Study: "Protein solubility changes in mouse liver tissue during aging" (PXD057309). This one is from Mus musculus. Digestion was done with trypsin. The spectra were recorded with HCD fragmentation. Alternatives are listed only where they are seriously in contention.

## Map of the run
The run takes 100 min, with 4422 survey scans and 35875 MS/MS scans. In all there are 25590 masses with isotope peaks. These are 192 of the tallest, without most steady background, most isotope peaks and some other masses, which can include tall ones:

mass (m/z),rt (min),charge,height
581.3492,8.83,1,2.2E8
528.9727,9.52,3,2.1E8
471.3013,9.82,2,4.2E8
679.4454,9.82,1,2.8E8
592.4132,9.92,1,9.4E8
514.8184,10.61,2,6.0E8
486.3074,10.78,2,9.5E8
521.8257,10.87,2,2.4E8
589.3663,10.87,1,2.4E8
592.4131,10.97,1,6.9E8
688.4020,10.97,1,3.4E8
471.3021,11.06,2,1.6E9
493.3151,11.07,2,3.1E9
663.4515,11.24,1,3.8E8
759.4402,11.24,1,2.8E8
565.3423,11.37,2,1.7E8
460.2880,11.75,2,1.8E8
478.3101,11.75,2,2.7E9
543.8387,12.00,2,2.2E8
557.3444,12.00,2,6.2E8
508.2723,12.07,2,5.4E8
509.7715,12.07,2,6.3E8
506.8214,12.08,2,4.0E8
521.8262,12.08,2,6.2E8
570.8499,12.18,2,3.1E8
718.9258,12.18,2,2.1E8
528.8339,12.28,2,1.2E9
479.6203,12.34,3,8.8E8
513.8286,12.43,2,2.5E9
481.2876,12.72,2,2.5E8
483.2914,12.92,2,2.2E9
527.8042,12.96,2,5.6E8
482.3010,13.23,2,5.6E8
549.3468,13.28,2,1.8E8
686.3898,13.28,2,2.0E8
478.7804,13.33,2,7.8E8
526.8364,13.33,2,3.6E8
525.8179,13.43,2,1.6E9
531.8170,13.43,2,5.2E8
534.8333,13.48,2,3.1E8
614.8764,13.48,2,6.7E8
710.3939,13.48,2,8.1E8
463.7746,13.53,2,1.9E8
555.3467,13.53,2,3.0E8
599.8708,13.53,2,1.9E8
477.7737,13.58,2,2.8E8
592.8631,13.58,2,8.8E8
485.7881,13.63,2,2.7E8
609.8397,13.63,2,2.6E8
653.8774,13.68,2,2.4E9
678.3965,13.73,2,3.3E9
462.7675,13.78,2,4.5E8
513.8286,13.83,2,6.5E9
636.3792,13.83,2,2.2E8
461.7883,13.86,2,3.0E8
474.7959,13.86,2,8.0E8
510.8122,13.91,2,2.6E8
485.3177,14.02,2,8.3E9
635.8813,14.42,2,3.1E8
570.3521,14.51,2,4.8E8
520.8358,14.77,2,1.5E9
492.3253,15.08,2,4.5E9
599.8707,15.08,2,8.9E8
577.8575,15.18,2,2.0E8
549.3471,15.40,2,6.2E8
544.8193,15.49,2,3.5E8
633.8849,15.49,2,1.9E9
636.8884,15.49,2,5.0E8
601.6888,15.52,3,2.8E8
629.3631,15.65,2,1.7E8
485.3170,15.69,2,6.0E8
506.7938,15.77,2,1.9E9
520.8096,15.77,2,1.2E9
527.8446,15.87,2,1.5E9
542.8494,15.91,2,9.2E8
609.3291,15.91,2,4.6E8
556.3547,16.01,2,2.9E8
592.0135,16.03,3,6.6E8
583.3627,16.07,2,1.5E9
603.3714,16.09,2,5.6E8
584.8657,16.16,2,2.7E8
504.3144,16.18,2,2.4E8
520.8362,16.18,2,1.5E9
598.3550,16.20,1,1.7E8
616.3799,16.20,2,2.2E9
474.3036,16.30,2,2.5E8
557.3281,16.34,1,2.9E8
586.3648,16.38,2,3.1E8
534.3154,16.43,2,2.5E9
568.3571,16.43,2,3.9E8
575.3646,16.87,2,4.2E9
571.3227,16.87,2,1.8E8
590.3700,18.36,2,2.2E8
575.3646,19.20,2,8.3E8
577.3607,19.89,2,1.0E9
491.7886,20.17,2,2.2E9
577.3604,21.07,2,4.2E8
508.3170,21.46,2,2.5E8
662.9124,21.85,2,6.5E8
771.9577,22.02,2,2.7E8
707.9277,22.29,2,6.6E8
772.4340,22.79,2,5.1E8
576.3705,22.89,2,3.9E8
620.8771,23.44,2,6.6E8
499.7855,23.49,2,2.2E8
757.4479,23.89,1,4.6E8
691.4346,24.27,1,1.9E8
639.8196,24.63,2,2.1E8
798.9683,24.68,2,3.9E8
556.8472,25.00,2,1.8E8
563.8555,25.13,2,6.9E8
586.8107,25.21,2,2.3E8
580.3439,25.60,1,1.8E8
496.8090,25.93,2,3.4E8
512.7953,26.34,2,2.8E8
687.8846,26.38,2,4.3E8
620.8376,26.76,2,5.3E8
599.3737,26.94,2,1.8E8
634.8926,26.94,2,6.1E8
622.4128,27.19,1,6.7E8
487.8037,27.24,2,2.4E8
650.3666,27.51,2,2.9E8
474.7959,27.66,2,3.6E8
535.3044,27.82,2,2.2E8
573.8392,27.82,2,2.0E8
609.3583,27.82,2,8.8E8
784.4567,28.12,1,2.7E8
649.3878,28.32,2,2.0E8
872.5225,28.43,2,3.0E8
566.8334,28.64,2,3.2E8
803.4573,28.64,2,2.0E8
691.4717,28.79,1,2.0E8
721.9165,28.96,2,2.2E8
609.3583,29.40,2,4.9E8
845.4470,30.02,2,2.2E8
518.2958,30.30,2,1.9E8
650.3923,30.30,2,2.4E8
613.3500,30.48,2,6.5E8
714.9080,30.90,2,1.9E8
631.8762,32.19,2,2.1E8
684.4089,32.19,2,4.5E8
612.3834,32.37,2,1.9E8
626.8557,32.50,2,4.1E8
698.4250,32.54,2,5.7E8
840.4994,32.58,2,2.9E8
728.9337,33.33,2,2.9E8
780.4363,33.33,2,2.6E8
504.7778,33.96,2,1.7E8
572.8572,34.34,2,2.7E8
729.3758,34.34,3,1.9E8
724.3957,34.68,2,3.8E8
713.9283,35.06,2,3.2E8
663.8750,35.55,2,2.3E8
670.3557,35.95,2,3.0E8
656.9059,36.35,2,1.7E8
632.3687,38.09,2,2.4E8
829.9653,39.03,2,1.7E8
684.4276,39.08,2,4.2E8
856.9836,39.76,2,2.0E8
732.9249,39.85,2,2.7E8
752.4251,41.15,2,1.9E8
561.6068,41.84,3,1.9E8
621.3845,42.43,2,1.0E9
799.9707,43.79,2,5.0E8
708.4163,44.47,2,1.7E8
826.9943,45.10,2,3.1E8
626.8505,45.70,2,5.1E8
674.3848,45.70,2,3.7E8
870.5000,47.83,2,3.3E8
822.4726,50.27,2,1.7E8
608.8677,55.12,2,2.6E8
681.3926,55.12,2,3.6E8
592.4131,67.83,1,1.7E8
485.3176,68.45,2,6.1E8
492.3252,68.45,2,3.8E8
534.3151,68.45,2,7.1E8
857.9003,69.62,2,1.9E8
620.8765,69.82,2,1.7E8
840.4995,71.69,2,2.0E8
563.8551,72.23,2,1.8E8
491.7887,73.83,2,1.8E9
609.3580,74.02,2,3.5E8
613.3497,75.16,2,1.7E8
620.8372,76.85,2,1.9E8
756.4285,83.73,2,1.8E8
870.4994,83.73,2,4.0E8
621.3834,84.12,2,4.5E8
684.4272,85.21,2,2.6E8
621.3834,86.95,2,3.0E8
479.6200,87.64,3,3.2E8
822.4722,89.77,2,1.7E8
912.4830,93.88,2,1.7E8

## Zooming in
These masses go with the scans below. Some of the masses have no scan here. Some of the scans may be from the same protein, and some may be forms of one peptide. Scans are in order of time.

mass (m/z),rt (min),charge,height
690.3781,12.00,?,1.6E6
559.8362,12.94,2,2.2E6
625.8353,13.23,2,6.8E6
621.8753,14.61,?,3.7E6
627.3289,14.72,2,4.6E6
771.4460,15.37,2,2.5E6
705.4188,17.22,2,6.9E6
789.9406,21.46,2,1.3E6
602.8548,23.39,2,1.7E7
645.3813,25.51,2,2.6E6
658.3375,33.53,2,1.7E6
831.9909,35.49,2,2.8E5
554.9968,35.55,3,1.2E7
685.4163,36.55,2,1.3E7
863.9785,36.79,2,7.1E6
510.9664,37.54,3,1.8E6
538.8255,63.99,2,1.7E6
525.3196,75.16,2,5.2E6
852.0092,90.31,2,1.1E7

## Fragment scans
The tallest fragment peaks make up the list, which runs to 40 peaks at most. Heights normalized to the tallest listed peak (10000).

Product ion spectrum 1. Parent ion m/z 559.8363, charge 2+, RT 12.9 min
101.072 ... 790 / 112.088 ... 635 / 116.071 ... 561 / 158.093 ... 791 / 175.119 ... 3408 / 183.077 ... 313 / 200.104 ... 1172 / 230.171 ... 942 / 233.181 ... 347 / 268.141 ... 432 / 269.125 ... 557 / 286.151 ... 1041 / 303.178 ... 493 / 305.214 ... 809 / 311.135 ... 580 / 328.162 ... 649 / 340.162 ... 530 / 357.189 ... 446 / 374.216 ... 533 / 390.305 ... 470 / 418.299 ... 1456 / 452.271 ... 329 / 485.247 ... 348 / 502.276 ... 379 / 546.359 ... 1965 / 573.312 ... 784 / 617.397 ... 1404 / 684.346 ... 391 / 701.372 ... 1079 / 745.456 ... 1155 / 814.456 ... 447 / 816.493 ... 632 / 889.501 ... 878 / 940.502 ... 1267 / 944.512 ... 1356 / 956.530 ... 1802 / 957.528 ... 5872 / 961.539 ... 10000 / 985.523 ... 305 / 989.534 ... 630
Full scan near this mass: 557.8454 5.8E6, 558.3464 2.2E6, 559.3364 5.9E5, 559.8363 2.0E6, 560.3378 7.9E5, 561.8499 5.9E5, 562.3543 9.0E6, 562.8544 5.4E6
Peptide candidates:
1. (tmtpro)-LQAQAQR, probability 99%
From: Coiled-coil domain-containing protein 88B (Ccdc88b, Q4QRL3)
Peak assignments:
175.12: y1 +R
303.18: y2 +Q
374.22: y3 +A
502.28: y4 +Q
573.31: y5 +A
701.37: y6 +Q
418.30: b1 +(tmtpro)-L
546.36: b2 +Q
617.40: b3 +A
745.46: b4 +Q
816.49: b5 +A
158.09: y1-NH3
286.15: y2-NH3
357.19: y3-NH3
485.25: y4-NH3
684.35: y6-NH3
390.31: a1
328.16: internal QAQ
101.07: Imm-Q
112.09: Imm-R-NH3
305.21: cleaved tag

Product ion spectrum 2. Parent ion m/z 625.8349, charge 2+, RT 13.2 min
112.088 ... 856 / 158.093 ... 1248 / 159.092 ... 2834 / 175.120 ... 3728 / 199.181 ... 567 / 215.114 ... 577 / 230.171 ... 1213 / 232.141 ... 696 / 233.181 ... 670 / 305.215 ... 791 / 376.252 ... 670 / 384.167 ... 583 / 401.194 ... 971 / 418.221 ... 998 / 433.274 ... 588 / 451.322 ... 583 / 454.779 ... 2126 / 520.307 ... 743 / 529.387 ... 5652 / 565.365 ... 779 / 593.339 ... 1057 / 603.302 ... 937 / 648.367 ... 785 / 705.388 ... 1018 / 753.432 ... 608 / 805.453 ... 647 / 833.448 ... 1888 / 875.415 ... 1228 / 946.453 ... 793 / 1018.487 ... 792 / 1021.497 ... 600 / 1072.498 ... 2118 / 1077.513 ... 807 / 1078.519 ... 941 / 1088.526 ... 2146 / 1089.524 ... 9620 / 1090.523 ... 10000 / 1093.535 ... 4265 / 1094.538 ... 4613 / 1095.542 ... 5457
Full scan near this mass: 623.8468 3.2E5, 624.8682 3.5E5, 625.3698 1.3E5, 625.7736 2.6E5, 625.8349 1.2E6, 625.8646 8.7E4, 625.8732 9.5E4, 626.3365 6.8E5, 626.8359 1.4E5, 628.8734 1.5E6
Peptide candidates:
1. (tmtpro)-AGSQGQWGR, probability 99%
From: 7-dehydrocholesterol reductase (Dhcr7, O88455)
Peak assignments:
175.12: y1 +R
232.14: y2 +G
418.22: y3 +W
603.30: y5 +GQ
875.42: y8 +GSQ
376.25: b1 +(tmtpro)-A
433.27: b2 +G
520.31: b3 +S
648.37: b4 +Q
705.39: b5 +G
833.45: b6 +Q
158.09: y1-NH3
215.11: y2-NH3
401.19: y3-NH3
805.45: a6
112.09: Imm-R-NH3
159.09: Imm-W
305.22: cleaved tag

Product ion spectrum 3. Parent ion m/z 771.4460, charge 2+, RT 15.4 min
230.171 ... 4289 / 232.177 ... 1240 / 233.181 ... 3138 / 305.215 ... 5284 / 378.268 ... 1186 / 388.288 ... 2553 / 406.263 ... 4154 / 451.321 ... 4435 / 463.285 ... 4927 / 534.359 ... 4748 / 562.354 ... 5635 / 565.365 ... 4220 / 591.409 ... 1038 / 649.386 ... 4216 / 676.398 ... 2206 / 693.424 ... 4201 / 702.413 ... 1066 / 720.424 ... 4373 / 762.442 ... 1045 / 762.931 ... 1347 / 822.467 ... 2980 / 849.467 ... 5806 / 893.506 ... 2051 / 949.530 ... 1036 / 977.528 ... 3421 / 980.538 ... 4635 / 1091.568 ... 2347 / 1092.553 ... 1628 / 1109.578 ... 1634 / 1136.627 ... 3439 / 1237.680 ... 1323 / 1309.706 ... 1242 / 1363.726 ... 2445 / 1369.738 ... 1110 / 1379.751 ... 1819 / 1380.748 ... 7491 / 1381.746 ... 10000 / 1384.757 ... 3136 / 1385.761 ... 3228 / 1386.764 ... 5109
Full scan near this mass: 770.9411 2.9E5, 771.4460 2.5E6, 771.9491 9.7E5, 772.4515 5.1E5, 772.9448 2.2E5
Peptide candidates:
1. (tmtpro)-TGVSAEQNK(tmtpro), probability 99%
From: Putative ribosome-binding factor A, mitochondrial (Rbfa, Q6P3B9)
Peak assignments:
451.32: y1 +K(tmtpro)
565.37: y2 +N
693.42: y3 +Q
822.47: y4 +E
893.51: y5 +A
980.54: y6 +S
1136.63: y8 +GV
406.26: b1 +(tmtpro)-T
463.29: b2 +G
562.35: b3 +V
649.39: b4 +S
720.42: b5 +A
849.47: b6 +E
977.53: b7 +Q
1091.57: b8 +N
676.40: y3-NH3
702.41: b5-H2O
378.27: a1
534.36: a3
949.53: a7
762.44: precursor-H2O++
762.93: precursor-NH3++
305.22: cleaved tag

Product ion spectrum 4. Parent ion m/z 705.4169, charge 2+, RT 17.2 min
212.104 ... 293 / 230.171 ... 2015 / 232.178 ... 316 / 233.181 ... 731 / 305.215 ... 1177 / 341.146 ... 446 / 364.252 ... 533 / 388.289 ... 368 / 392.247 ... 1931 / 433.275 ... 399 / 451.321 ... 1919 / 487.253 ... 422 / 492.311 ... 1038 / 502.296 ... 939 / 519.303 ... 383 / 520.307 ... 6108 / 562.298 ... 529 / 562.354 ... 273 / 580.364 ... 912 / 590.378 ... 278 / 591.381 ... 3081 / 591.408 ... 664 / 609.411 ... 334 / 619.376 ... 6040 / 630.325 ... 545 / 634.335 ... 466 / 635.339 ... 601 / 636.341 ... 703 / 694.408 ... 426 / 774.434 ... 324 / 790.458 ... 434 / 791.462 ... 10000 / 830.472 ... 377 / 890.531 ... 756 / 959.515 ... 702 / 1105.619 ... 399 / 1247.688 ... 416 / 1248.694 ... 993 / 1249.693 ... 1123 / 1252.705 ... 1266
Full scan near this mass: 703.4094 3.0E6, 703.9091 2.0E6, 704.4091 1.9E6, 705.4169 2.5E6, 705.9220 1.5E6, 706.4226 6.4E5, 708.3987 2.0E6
Peptide candidates:
1. (tmtpro)-SQVPNEK(tmtpro), probability 99%
From: ADP-ribose pyrophosphatase, mitochondrial (Nudt9, Q8BVU5)
Peak assignments:
451.32: y1 +K(tmtpro)
580.36: y2 +E
694.41: y3 +N
791.46: y4 +P
890.53: y5 +V
392.25: b1 +(tmtpro)-S
520.31: b2 +Q
619.38: b3 +V
830.47: b5 +PN
959.52: b6 +E
562.35: y2-H2O
774.43: y4-NH3
502.30: b2-H2O
364.25: a1
492.31: a2
591.38: a3
212.10: internal PN
341.15: internal PNE
305.22: cleaved tag

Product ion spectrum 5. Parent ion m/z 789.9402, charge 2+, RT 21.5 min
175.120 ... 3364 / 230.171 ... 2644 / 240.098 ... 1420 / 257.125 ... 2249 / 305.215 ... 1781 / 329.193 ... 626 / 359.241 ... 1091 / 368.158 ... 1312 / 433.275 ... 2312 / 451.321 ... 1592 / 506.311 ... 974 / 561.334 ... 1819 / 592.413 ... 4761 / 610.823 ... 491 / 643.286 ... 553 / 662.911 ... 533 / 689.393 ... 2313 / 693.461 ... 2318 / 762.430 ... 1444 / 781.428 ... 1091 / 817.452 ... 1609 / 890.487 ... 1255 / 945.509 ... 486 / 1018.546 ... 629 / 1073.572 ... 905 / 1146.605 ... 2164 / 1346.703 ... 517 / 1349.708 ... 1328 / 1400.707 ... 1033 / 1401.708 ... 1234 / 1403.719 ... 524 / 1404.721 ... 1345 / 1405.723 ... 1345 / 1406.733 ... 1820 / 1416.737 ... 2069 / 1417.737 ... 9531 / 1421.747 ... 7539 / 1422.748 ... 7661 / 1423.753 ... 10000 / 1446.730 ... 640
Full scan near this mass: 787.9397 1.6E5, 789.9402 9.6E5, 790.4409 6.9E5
Peptide candidates:
1. (tmtpro)-QQQQQQFLAR, probability 99%
From: Golgi integral membrane protein 4 (Golim4, Q8BXA1)
Peak assignments:
175.12: y1 +R
359.24: y3 +LA
506.31: y4 +F
762.43: y6 +QQ
890.49: y7 +Q
1018.55: y8 +Q
1146.61: y9 +Q
433.28: b1 +(tmtpro)-Q
561.33: b2 +Q
689.39: b3 +Q
817.45: b4 +Q
945.51: b5 +Q
1073.57: b6 +Q
781.43: precursor-NH3++
305.22: cleaved tag

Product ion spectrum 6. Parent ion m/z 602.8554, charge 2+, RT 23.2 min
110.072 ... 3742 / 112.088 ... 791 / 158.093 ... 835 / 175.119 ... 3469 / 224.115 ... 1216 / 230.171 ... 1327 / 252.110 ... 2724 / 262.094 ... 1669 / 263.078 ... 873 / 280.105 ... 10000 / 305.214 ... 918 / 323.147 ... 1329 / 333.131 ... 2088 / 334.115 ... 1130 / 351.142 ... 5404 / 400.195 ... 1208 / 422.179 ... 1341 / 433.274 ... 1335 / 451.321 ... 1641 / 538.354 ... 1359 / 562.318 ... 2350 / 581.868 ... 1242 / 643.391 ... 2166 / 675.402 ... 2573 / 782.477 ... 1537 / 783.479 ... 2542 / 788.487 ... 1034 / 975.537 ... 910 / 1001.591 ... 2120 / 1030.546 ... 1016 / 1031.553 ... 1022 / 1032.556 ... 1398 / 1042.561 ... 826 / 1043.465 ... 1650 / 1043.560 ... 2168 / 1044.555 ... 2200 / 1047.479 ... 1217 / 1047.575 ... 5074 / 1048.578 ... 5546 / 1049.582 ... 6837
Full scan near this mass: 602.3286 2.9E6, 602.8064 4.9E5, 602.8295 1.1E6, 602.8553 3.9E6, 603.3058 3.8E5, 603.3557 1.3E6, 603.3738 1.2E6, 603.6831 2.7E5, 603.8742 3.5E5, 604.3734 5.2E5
Peptide candidates:
1. (tmtpro)-QELLNQR, probability 99%
From: Intersectin-1 (Itsn1, Q9Z0R4)
Peak assignments:
175.12: y1 +R
643.39: y5
433.27: b1 +(tmtpro)-Q
562.32: b2 +E
675.40: b3 +L
788.49: b4 +L
158.09: y1-NH3
400.20: y3-NH3
112.09: Imm-R-NH3
305.21: cleaved tag

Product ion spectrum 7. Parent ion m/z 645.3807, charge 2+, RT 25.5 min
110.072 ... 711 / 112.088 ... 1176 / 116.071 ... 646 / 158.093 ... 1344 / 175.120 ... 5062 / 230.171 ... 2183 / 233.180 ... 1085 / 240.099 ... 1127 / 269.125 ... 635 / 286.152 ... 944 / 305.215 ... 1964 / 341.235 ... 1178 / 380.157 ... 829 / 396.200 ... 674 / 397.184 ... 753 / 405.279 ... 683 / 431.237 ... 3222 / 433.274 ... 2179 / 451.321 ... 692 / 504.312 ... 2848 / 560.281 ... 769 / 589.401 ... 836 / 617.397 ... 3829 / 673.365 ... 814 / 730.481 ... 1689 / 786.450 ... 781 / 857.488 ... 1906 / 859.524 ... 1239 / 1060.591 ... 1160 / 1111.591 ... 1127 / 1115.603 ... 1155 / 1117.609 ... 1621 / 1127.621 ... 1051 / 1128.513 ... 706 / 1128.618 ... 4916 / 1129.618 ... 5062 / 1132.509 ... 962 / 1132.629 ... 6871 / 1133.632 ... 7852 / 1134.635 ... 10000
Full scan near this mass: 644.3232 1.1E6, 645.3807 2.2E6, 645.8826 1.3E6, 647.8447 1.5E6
Peptide candidates:
1. (tmtpro)-QALLEQQR, probability 99%
From: Intersectin-1 (Itsn1, Q9Z0R4)
Peak assignments:
175.12: y1 +R
431.24: y3 +QQ
560.28: y4 +E
673.37: y5 +L
786.45: y6 +L
857.49: y7 +A
433.27: b1 +(tmtpro)-Q
504.31: b2 +A
617.40: b3 +L
730.48: b4 +L
859.52: b5 +E
158.09: y1-NH3
286.15: y2-NH3
405.28: a1
589.40: a3
112.09: Imm-R-NH3
305.22: cleaved tag

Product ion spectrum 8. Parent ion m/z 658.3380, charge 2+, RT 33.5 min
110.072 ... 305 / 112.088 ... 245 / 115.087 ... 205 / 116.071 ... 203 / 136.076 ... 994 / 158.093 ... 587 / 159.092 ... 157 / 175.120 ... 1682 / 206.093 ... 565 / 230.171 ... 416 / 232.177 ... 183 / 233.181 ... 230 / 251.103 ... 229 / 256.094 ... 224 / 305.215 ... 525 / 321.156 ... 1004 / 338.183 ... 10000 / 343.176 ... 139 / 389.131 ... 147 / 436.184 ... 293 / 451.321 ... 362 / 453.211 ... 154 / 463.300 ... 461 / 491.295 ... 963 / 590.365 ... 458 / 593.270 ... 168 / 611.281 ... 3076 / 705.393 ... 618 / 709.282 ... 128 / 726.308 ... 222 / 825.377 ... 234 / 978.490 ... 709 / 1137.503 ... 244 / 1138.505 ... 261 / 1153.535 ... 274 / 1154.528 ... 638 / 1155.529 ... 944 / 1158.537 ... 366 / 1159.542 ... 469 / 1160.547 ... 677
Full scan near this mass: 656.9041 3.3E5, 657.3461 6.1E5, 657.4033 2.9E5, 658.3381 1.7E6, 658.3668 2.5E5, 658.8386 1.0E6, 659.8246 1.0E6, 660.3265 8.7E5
Peptide candidates:
1. (tmtpro)-WVDGTDYR, probability 99%
From: Asialoglycoprotein receptor 2 (Asgr2, P24721)
Peak assignments:
175.12: y1 +R
338.18: y2 +Y
453.21: y3 +D
611.28: y5 +GT
726.31: y6 +D
825.38: y7 +V
491.30: b1 +(tmtpro)-W
590.37: b2 +V
705.39: b3 +D
978.49: b6 +GTD
158.09: y1-NH3
321.16: y2-NH3
436.18: y3-NH3
593.27: y5-H2O
709.28: y6-NH3
463.30: a1
389.13: internal DGTD
112.09: Imm-R-NH3
136.08: Imm-Y
159.09: Imm-W
305.22: cleaved tag

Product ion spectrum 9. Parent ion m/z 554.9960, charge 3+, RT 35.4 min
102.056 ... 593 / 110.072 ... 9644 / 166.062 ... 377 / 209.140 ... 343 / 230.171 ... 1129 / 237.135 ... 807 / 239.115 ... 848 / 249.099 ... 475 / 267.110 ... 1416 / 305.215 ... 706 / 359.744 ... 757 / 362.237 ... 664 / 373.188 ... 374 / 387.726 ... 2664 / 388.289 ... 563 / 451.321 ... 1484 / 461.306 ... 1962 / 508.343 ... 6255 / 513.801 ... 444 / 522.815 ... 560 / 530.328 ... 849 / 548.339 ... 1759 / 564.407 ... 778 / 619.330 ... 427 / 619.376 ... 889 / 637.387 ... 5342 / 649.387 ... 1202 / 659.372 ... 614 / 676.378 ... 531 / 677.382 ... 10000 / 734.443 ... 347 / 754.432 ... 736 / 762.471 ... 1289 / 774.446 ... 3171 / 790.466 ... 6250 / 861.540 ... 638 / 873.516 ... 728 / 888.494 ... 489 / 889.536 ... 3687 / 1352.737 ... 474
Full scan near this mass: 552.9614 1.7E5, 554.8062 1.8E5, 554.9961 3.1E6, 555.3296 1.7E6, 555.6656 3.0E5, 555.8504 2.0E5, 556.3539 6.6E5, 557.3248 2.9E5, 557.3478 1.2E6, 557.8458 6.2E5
Peptide candidates:
1. (tmtpro)-GVSEIVHEGK(tmtpro), probability 99%
From: Fatty acid-binding protein, liver (Fabp1, P12710)
Peak assignments:
451.32: y1 +K(tmtpro)
508.34: y2 +G
637.39: y3 +E
774.45: y4 +H
387.73: y4++
873.52: y5 +V
362.24: b1 +(tmtpro)-G
461.31: b2 +V
548.34: b3 +S
677.38: b4 +E
790.47: b5 +I
889.54: b6 +V
513.80: b7++ +H
619.38: y3-H2O
530.33: b3-H2O
659.37: b4-H2O
649.39: a4
762.47: a5
861.54: a6
209.14: internal VH-CO
237.14: internal VH
239.12: internal HE-CO
249.10: internal HE-H2O
267.11: internal HE
102.06: Imm-E
110.07: Imm-H
305.22: cleaved tag

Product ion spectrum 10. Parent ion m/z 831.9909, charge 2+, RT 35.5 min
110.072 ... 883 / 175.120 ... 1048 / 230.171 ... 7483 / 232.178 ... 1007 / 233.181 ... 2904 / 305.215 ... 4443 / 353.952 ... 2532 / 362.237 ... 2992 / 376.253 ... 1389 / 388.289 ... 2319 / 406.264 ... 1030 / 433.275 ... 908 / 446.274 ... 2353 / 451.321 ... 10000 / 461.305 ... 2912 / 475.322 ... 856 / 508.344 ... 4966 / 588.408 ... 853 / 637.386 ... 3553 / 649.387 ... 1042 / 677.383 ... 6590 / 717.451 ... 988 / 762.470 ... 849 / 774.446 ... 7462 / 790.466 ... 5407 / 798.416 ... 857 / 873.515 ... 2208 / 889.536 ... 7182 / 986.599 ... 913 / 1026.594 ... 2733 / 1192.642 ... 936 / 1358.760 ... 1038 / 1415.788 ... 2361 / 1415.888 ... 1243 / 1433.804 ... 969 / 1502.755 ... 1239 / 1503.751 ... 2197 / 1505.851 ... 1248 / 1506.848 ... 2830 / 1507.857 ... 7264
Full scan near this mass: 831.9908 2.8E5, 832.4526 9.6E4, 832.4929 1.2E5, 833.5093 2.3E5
Same neutral mass as scan 9, in a different charge state and at about the same time. Recurring here: that scan's b4, b5, b6, y1, y2, y3, y4 and y5.
Peptide candidates:
1. (tmtpro)-GVSEIVHEGK(tmtpro), probability 99%
From: Fatty acid-binding protein, liver (Fabp1, P12710)
Peak assignments:
451.32: y1 +K(tmtpro)
508.34: y2 +G
637.39: y3 +E
774.45: y4 +H
873.52: y5 +V
986.60: y6 +I
362.24: b1 +(tmtpro)-G
461.31: b2 +V
677.38: b4 +SE
790.47: b5 +I
889.54: b6 +V
1026.59: b7 +H
649.39: a4
762.47: a5
110.07: Imm-H
305.22: cleaved tag

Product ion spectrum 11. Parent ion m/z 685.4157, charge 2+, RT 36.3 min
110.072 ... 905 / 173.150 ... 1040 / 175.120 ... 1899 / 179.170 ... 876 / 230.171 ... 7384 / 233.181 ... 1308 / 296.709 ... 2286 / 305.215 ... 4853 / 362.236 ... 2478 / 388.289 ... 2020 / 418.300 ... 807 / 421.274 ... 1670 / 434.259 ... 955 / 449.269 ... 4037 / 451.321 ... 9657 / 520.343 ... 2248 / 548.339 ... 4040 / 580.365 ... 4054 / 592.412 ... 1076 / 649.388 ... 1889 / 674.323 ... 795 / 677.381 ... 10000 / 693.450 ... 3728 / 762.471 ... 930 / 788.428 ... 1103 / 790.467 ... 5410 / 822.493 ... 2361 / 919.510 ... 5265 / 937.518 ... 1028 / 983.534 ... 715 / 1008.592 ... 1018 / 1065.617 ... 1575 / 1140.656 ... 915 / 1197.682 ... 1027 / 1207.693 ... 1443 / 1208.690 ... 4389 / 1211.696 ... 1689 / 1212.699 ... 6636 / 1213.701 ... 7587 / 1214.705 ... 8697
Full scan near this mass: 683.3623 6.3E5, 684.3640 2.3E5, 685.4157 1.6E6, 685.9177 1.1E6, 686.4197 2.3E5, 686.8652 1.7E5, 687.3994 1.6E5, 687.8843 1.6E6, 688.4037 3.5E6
Peptide candidates:
1. (tmtpro)-GSVELEK(tmtpro), probability 99%
From: Intersectin-1 (Itsn1, Q9Z0R4)
Peak assignments:
451.32: y1 +K(tmtpro)
580.37: y2 +E
693.45: y3 +L
822.49: y4 +E
1008.59: y6 +SV
362.24: b1 +(tmtpro)-G
449.27: b2 +S
548.34: b3 +V
677.38: b4 +E
790.47: b5 +L
919.51: b6 +E
421.27: a2
520.34: a3
649.39: a4
762.47: a5
305.22: cleaved tag

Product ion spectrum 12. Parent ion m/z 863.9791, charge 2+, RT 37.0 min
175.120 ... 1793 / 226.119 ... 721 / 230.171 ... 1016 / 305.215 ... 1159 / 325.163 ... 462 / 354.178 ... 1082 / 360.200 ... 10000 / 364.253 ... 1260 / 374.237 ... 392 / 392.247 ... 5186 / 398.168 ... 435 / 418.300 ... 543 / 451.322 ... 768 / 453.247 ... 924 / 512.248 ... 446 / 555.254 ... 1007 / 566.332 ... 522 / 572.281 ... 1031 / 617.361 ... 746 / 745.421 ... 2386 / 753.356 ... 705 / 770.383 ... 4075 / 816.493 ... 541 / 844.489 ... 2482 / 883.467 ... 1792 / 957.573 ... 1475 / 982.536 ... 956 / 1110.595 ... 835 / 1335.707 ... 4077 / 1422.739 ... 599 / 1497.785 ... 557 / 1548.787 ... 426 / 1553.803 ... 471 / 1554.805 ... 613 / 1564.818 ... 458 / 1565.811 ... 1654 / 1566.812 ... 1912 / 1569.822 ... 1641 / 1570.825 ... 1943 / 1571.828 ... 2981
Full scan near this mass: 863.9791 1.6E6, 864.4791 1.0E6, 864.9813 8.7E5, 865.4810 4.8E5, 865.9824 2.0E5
Peptide candidates:
1. (tmtpro)-SPQQVLPTPDGQR, probability 99%
From: NADPH:adrenodoxin oxidoreductase, mitochondrial (Fdxr, Q61578)
Peak assignments:
175.12: y1 +R
360.20: y3 +GQ
572.28: y5 +PD
770.38: y7 +PT
883.47: y8 +L
982.54: y9 +V
1110.60: y10 +Q
1335.71: y12 +PQ
392.25: b1 +(tmtpro)-S
617.36: b3 +PQ
745.42: b4 +Q
844.49: b5 +V
957.57: b6 +L
555.25: y5-NH3
753.36: y7-NH3
364.25: a1
816.49: a5
226.12: internal PQ
354.18: internal PQQ
398.17: internal PDGQ
453.25: internal PQQV
566.33: internal PQQVL
305.22: cleaved tag

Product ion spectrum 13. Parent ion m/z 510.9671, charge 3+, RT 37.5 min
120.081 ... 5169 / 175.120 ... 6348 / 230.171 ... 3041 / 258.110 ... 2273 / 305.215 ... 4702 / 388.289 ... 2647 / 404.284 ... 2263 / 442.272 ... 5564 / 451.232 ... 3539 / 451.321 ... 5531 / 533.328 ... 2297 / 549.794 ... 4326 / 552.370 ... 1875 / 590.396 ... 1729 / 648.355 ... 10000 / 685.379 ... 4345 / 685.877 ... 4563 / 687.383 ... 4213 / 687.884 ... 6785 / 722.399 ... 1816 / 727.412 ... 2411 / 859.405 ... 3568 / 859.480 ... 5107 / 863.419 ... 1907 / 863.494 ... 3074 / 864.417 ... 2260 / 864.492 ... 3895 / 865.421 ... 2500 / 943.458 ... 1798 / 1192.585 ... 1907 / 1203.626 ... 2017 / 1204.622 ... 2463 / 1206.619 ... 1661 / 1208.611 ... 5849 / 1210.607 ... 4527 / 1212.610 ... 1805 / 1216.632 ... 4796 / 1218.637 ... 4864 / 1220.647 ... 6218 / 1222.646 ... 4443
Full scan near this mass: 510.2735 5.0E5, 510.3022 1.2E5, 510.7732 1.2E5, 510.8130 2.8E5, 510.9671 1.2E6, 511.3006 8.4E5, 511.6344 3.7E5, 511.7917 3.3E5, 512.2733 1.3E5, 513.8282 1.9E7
Peptide candidates:
1. (tmtpro)-VEDFERK(tmtpro), probability 99%
From: Ectonucleoside triphosphate diphosphohydrolase 5 (Entpd5, Q9WUZ9)
Peak assignments:
451.32: y1 +K(tmtpro)
442.27: y4++ +FER
404.28: b1 +(tmtpro)-V
533.33: b2 +E
648.36: b3 +D
590.40: y2-NH3
120.08: Imm-F
305.22: cleaved tag

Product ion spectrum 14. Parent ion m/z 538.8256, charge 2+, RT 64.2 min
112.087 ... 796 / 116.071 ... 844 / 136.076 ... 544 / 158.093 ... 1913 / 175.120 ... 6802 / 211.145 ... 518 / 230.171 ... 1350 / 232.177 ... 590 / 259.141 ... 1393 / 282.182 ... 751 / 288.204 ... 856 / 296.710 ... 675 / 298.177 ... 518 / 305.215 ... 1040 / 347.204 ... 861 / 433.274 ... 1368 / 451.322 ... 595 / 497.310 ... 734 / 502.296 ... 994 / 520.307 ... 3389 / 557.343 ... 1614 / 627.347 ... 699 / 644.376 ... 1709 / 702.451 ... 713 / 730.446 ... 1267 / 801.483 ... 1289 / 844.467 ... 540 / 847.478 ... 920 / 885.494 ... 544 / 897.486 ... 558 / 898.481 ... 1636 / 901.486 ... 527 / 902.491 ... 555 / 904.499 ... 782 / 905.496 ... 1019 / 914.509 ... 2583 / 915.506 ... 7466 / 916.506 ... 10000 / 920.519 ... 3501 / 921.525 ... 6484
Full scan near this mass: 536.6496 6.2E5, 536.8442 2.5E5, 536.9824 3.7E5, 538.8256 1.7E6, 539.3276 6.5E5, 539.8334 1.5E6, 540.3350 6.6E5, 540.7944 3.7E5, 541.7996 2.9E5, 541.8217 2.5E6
Peptide candidates:
1. (tmtpro)-QSPLATR, probability 99%
From: Peroxisomal membrane protein PEX14 (Pex14, Q9R0A0) (or a close relative)
Peak assignments:
175.12: y1 +R
347.20: y3 +AT
557.34: y5 +PL
644.38: y6 +S
433.27: b1 +(tmtpro)-Q
520.31: b2 +S
730.45: b4 +PL
801.48: b5 +A
158.09: y1-NH3
259.14: y2-NH3
627.35: y6-NH3
502.30: b2-H2O
702.45: a4
282.18: internal PLA
298.18: internal SPL
112.09: Imm-R-NH3
305.22: cleaved tag

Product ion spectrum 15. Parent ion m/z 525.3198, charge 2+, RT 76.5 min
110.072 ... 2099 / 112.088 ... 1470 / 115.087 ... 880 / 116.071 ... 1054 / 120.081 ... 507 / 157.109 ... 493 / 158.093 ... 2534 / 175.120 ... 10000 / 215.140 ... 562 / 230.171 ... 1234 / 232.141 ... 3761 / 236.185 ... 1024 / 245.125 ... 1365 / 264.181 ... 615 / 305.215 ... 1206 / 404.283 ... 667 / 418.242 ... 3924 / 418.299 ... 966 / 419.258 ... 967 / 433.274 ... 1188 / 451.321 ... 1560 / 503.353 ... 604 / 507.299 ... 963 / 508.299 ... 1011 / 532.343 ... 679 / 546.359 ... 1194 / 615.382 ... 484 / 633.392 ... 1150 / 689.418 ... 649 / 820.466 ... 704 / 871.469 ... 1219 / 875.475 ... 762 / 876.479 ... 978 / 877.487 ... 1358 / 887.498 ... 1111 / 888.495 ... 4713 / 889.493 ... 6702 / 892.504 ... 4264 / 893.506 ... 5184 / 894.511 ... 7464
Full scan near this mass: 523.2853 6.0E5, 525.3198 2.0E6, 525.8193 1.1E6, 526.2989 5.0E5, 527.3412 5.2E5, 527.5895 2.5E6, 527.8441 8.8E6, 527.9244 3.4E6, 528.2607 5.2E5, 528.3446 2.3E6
Peptide candidates:
1. (tmtpro)-LVDGVSR, probability 98%
From: Scavenger receptor cysteine-rich type 1 protein M130 (Cd163, Q2VLH6)
Peak assignments:
175.12: y1 +R
418.24: y4 +GVS
418.30: b1 +(tmtpro)-L
689.42: b4 +VDG
157.11: y1-H2O
158.09: y1-NH3
245.13: y2-NH3
112.09: Imm-R-NH3
305.22: cleaved tag

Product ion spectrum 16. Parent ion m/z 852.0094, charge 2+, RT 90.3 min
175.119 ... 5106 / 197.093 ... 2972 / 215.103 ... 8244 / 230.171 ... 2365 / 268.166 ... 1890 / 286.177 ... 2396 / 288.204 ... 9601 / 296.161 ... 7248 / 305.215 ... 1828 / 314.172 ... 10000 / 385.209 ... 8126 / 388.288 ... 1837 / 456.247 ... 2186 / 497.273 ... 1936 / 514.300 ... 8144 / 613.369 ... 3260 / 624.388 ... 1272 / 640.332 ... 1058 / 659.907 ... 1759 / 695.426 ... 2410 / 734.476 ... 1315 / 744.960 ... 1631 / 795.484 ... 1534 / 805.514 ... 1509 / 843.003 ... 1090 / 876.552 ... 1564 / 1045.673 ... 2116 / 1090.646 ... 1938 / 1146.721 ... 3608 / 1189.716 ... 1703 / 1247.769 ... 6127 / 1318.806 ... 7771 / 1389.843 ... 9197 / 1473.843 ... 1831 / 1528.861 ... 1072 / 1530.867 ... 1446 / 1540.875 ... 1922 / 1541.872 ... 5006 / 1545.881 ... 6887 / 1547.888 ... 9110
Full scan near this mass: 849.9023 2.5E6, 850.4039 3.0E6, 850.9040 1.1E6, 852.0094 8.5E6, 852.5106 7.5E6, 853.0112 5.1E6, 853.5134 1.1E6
Peptide candidates:
1. (ac)-ATVAATTK(tmtpro)VPEIR, probability 99%
From: RuvB-like 2 (Ruvbl2, Q9WTM5)
Peak assignments:
175.12: y1 +R
288.20: y2 +I
514.30: y4 +PE
613.37: y5 +V
1045.67: y6 +K(tmtpro)
1146.72: y7 +T
1247.77: y8 +T
624.39: y8++
1318.81: y9 +A
659.91: y9++
1389.84: y10 +A
695.43: y10++
744.96: y11++ +V
795.48: y12++ +T
215.10: b2 +(ac)-AT
314.17: b3 +V
385.21: b4 +A
456.25: b5 +A
1090.65: b8 +TTK(tmtpro)
1189.72: b9 +V
497.27: y4-NH3
197.09: b2-H2O
296.16: b3-H2O
640.33: b7-H2O
286.18: a3
843.00: precursor-H2O++
734.48: internal TTK(tmtpro)V
305.22: cleaved tag

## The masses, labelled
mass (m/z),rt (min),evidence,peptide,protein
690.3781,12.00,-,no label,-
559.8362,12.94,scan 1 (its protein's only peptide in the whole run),(tmtpro)-LQAQAQR,Ccdc88b (rests on one peptide)
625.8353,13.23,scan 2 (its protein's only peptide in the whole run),(tmtpro)-AGSQGQWGR,Dhcr7 (rests on one peptide)
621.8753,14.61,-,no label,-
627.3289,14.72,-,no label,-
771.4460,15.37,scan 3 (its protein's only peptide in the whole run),(tmtpro)-TGVSAEQNK(tmtpro),Rbfa (rests on one peptide)
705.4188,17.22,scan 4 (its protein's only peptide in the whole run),(tmtpro)-SQVPNEK(tmtpro),Nudt9 (rests on one peptide)
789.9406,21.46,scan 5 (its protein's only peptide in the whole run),(tmtpro)-QQQQQQFLAR,Golim4 (rests on one peptide)
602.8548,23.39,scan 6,(tmtpro)-QELLNQR,Itsn1
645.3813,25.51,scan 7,(tmtpro)-QALLEQQR,Itsn1
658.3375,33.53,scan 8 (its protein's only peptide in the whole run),(tmtpro)-WVDGTDYR,Asgr2 (rests on one peptide)
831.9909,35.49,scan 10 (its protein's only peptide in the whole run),(tmtpro)-GVSEIVHEGK(tmtpro),Fabp1 (rests on one peptide)
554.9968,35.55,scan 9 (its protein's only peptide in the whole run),(tmtpro)-GVSEIVHEGK(tmtpro),Fabp1 (rests on one peptide)
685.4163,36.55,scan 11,(tmtpro)-GSVELEK(tmtpro),Itsn1
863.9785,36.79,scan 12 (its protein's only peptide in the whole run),(tmtpro)-SPQQVLPTPDGQR,Fdxr (rests on one peptide)
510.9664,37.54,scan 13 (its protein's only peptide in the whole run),(tmtpro)-VEDFERK(tmtpro),Entpd5 (rests on one peptide)
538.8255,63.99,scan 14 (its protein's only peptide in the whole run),(tmtpro)-QSPLATR,Pex14 (or a close relative) (rests on one peptide)
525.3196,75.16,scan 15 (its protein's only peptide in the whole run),(tmtpro)-LVDGVSR,Cd163 (rests on one peptide)
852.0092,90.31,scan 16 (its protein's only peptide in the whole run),(ac)-ATVAATTK(tmtpro)VPEIR,Ruvbl2 (rests on one peptide)

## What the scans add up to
- Scans 6, 7 and 11: 3 peptides of Intersectin-1 (Itsn1, Q9Z0R4). These scans cover residues 360-366, 369-376 and 454-460 of its 1714 residues.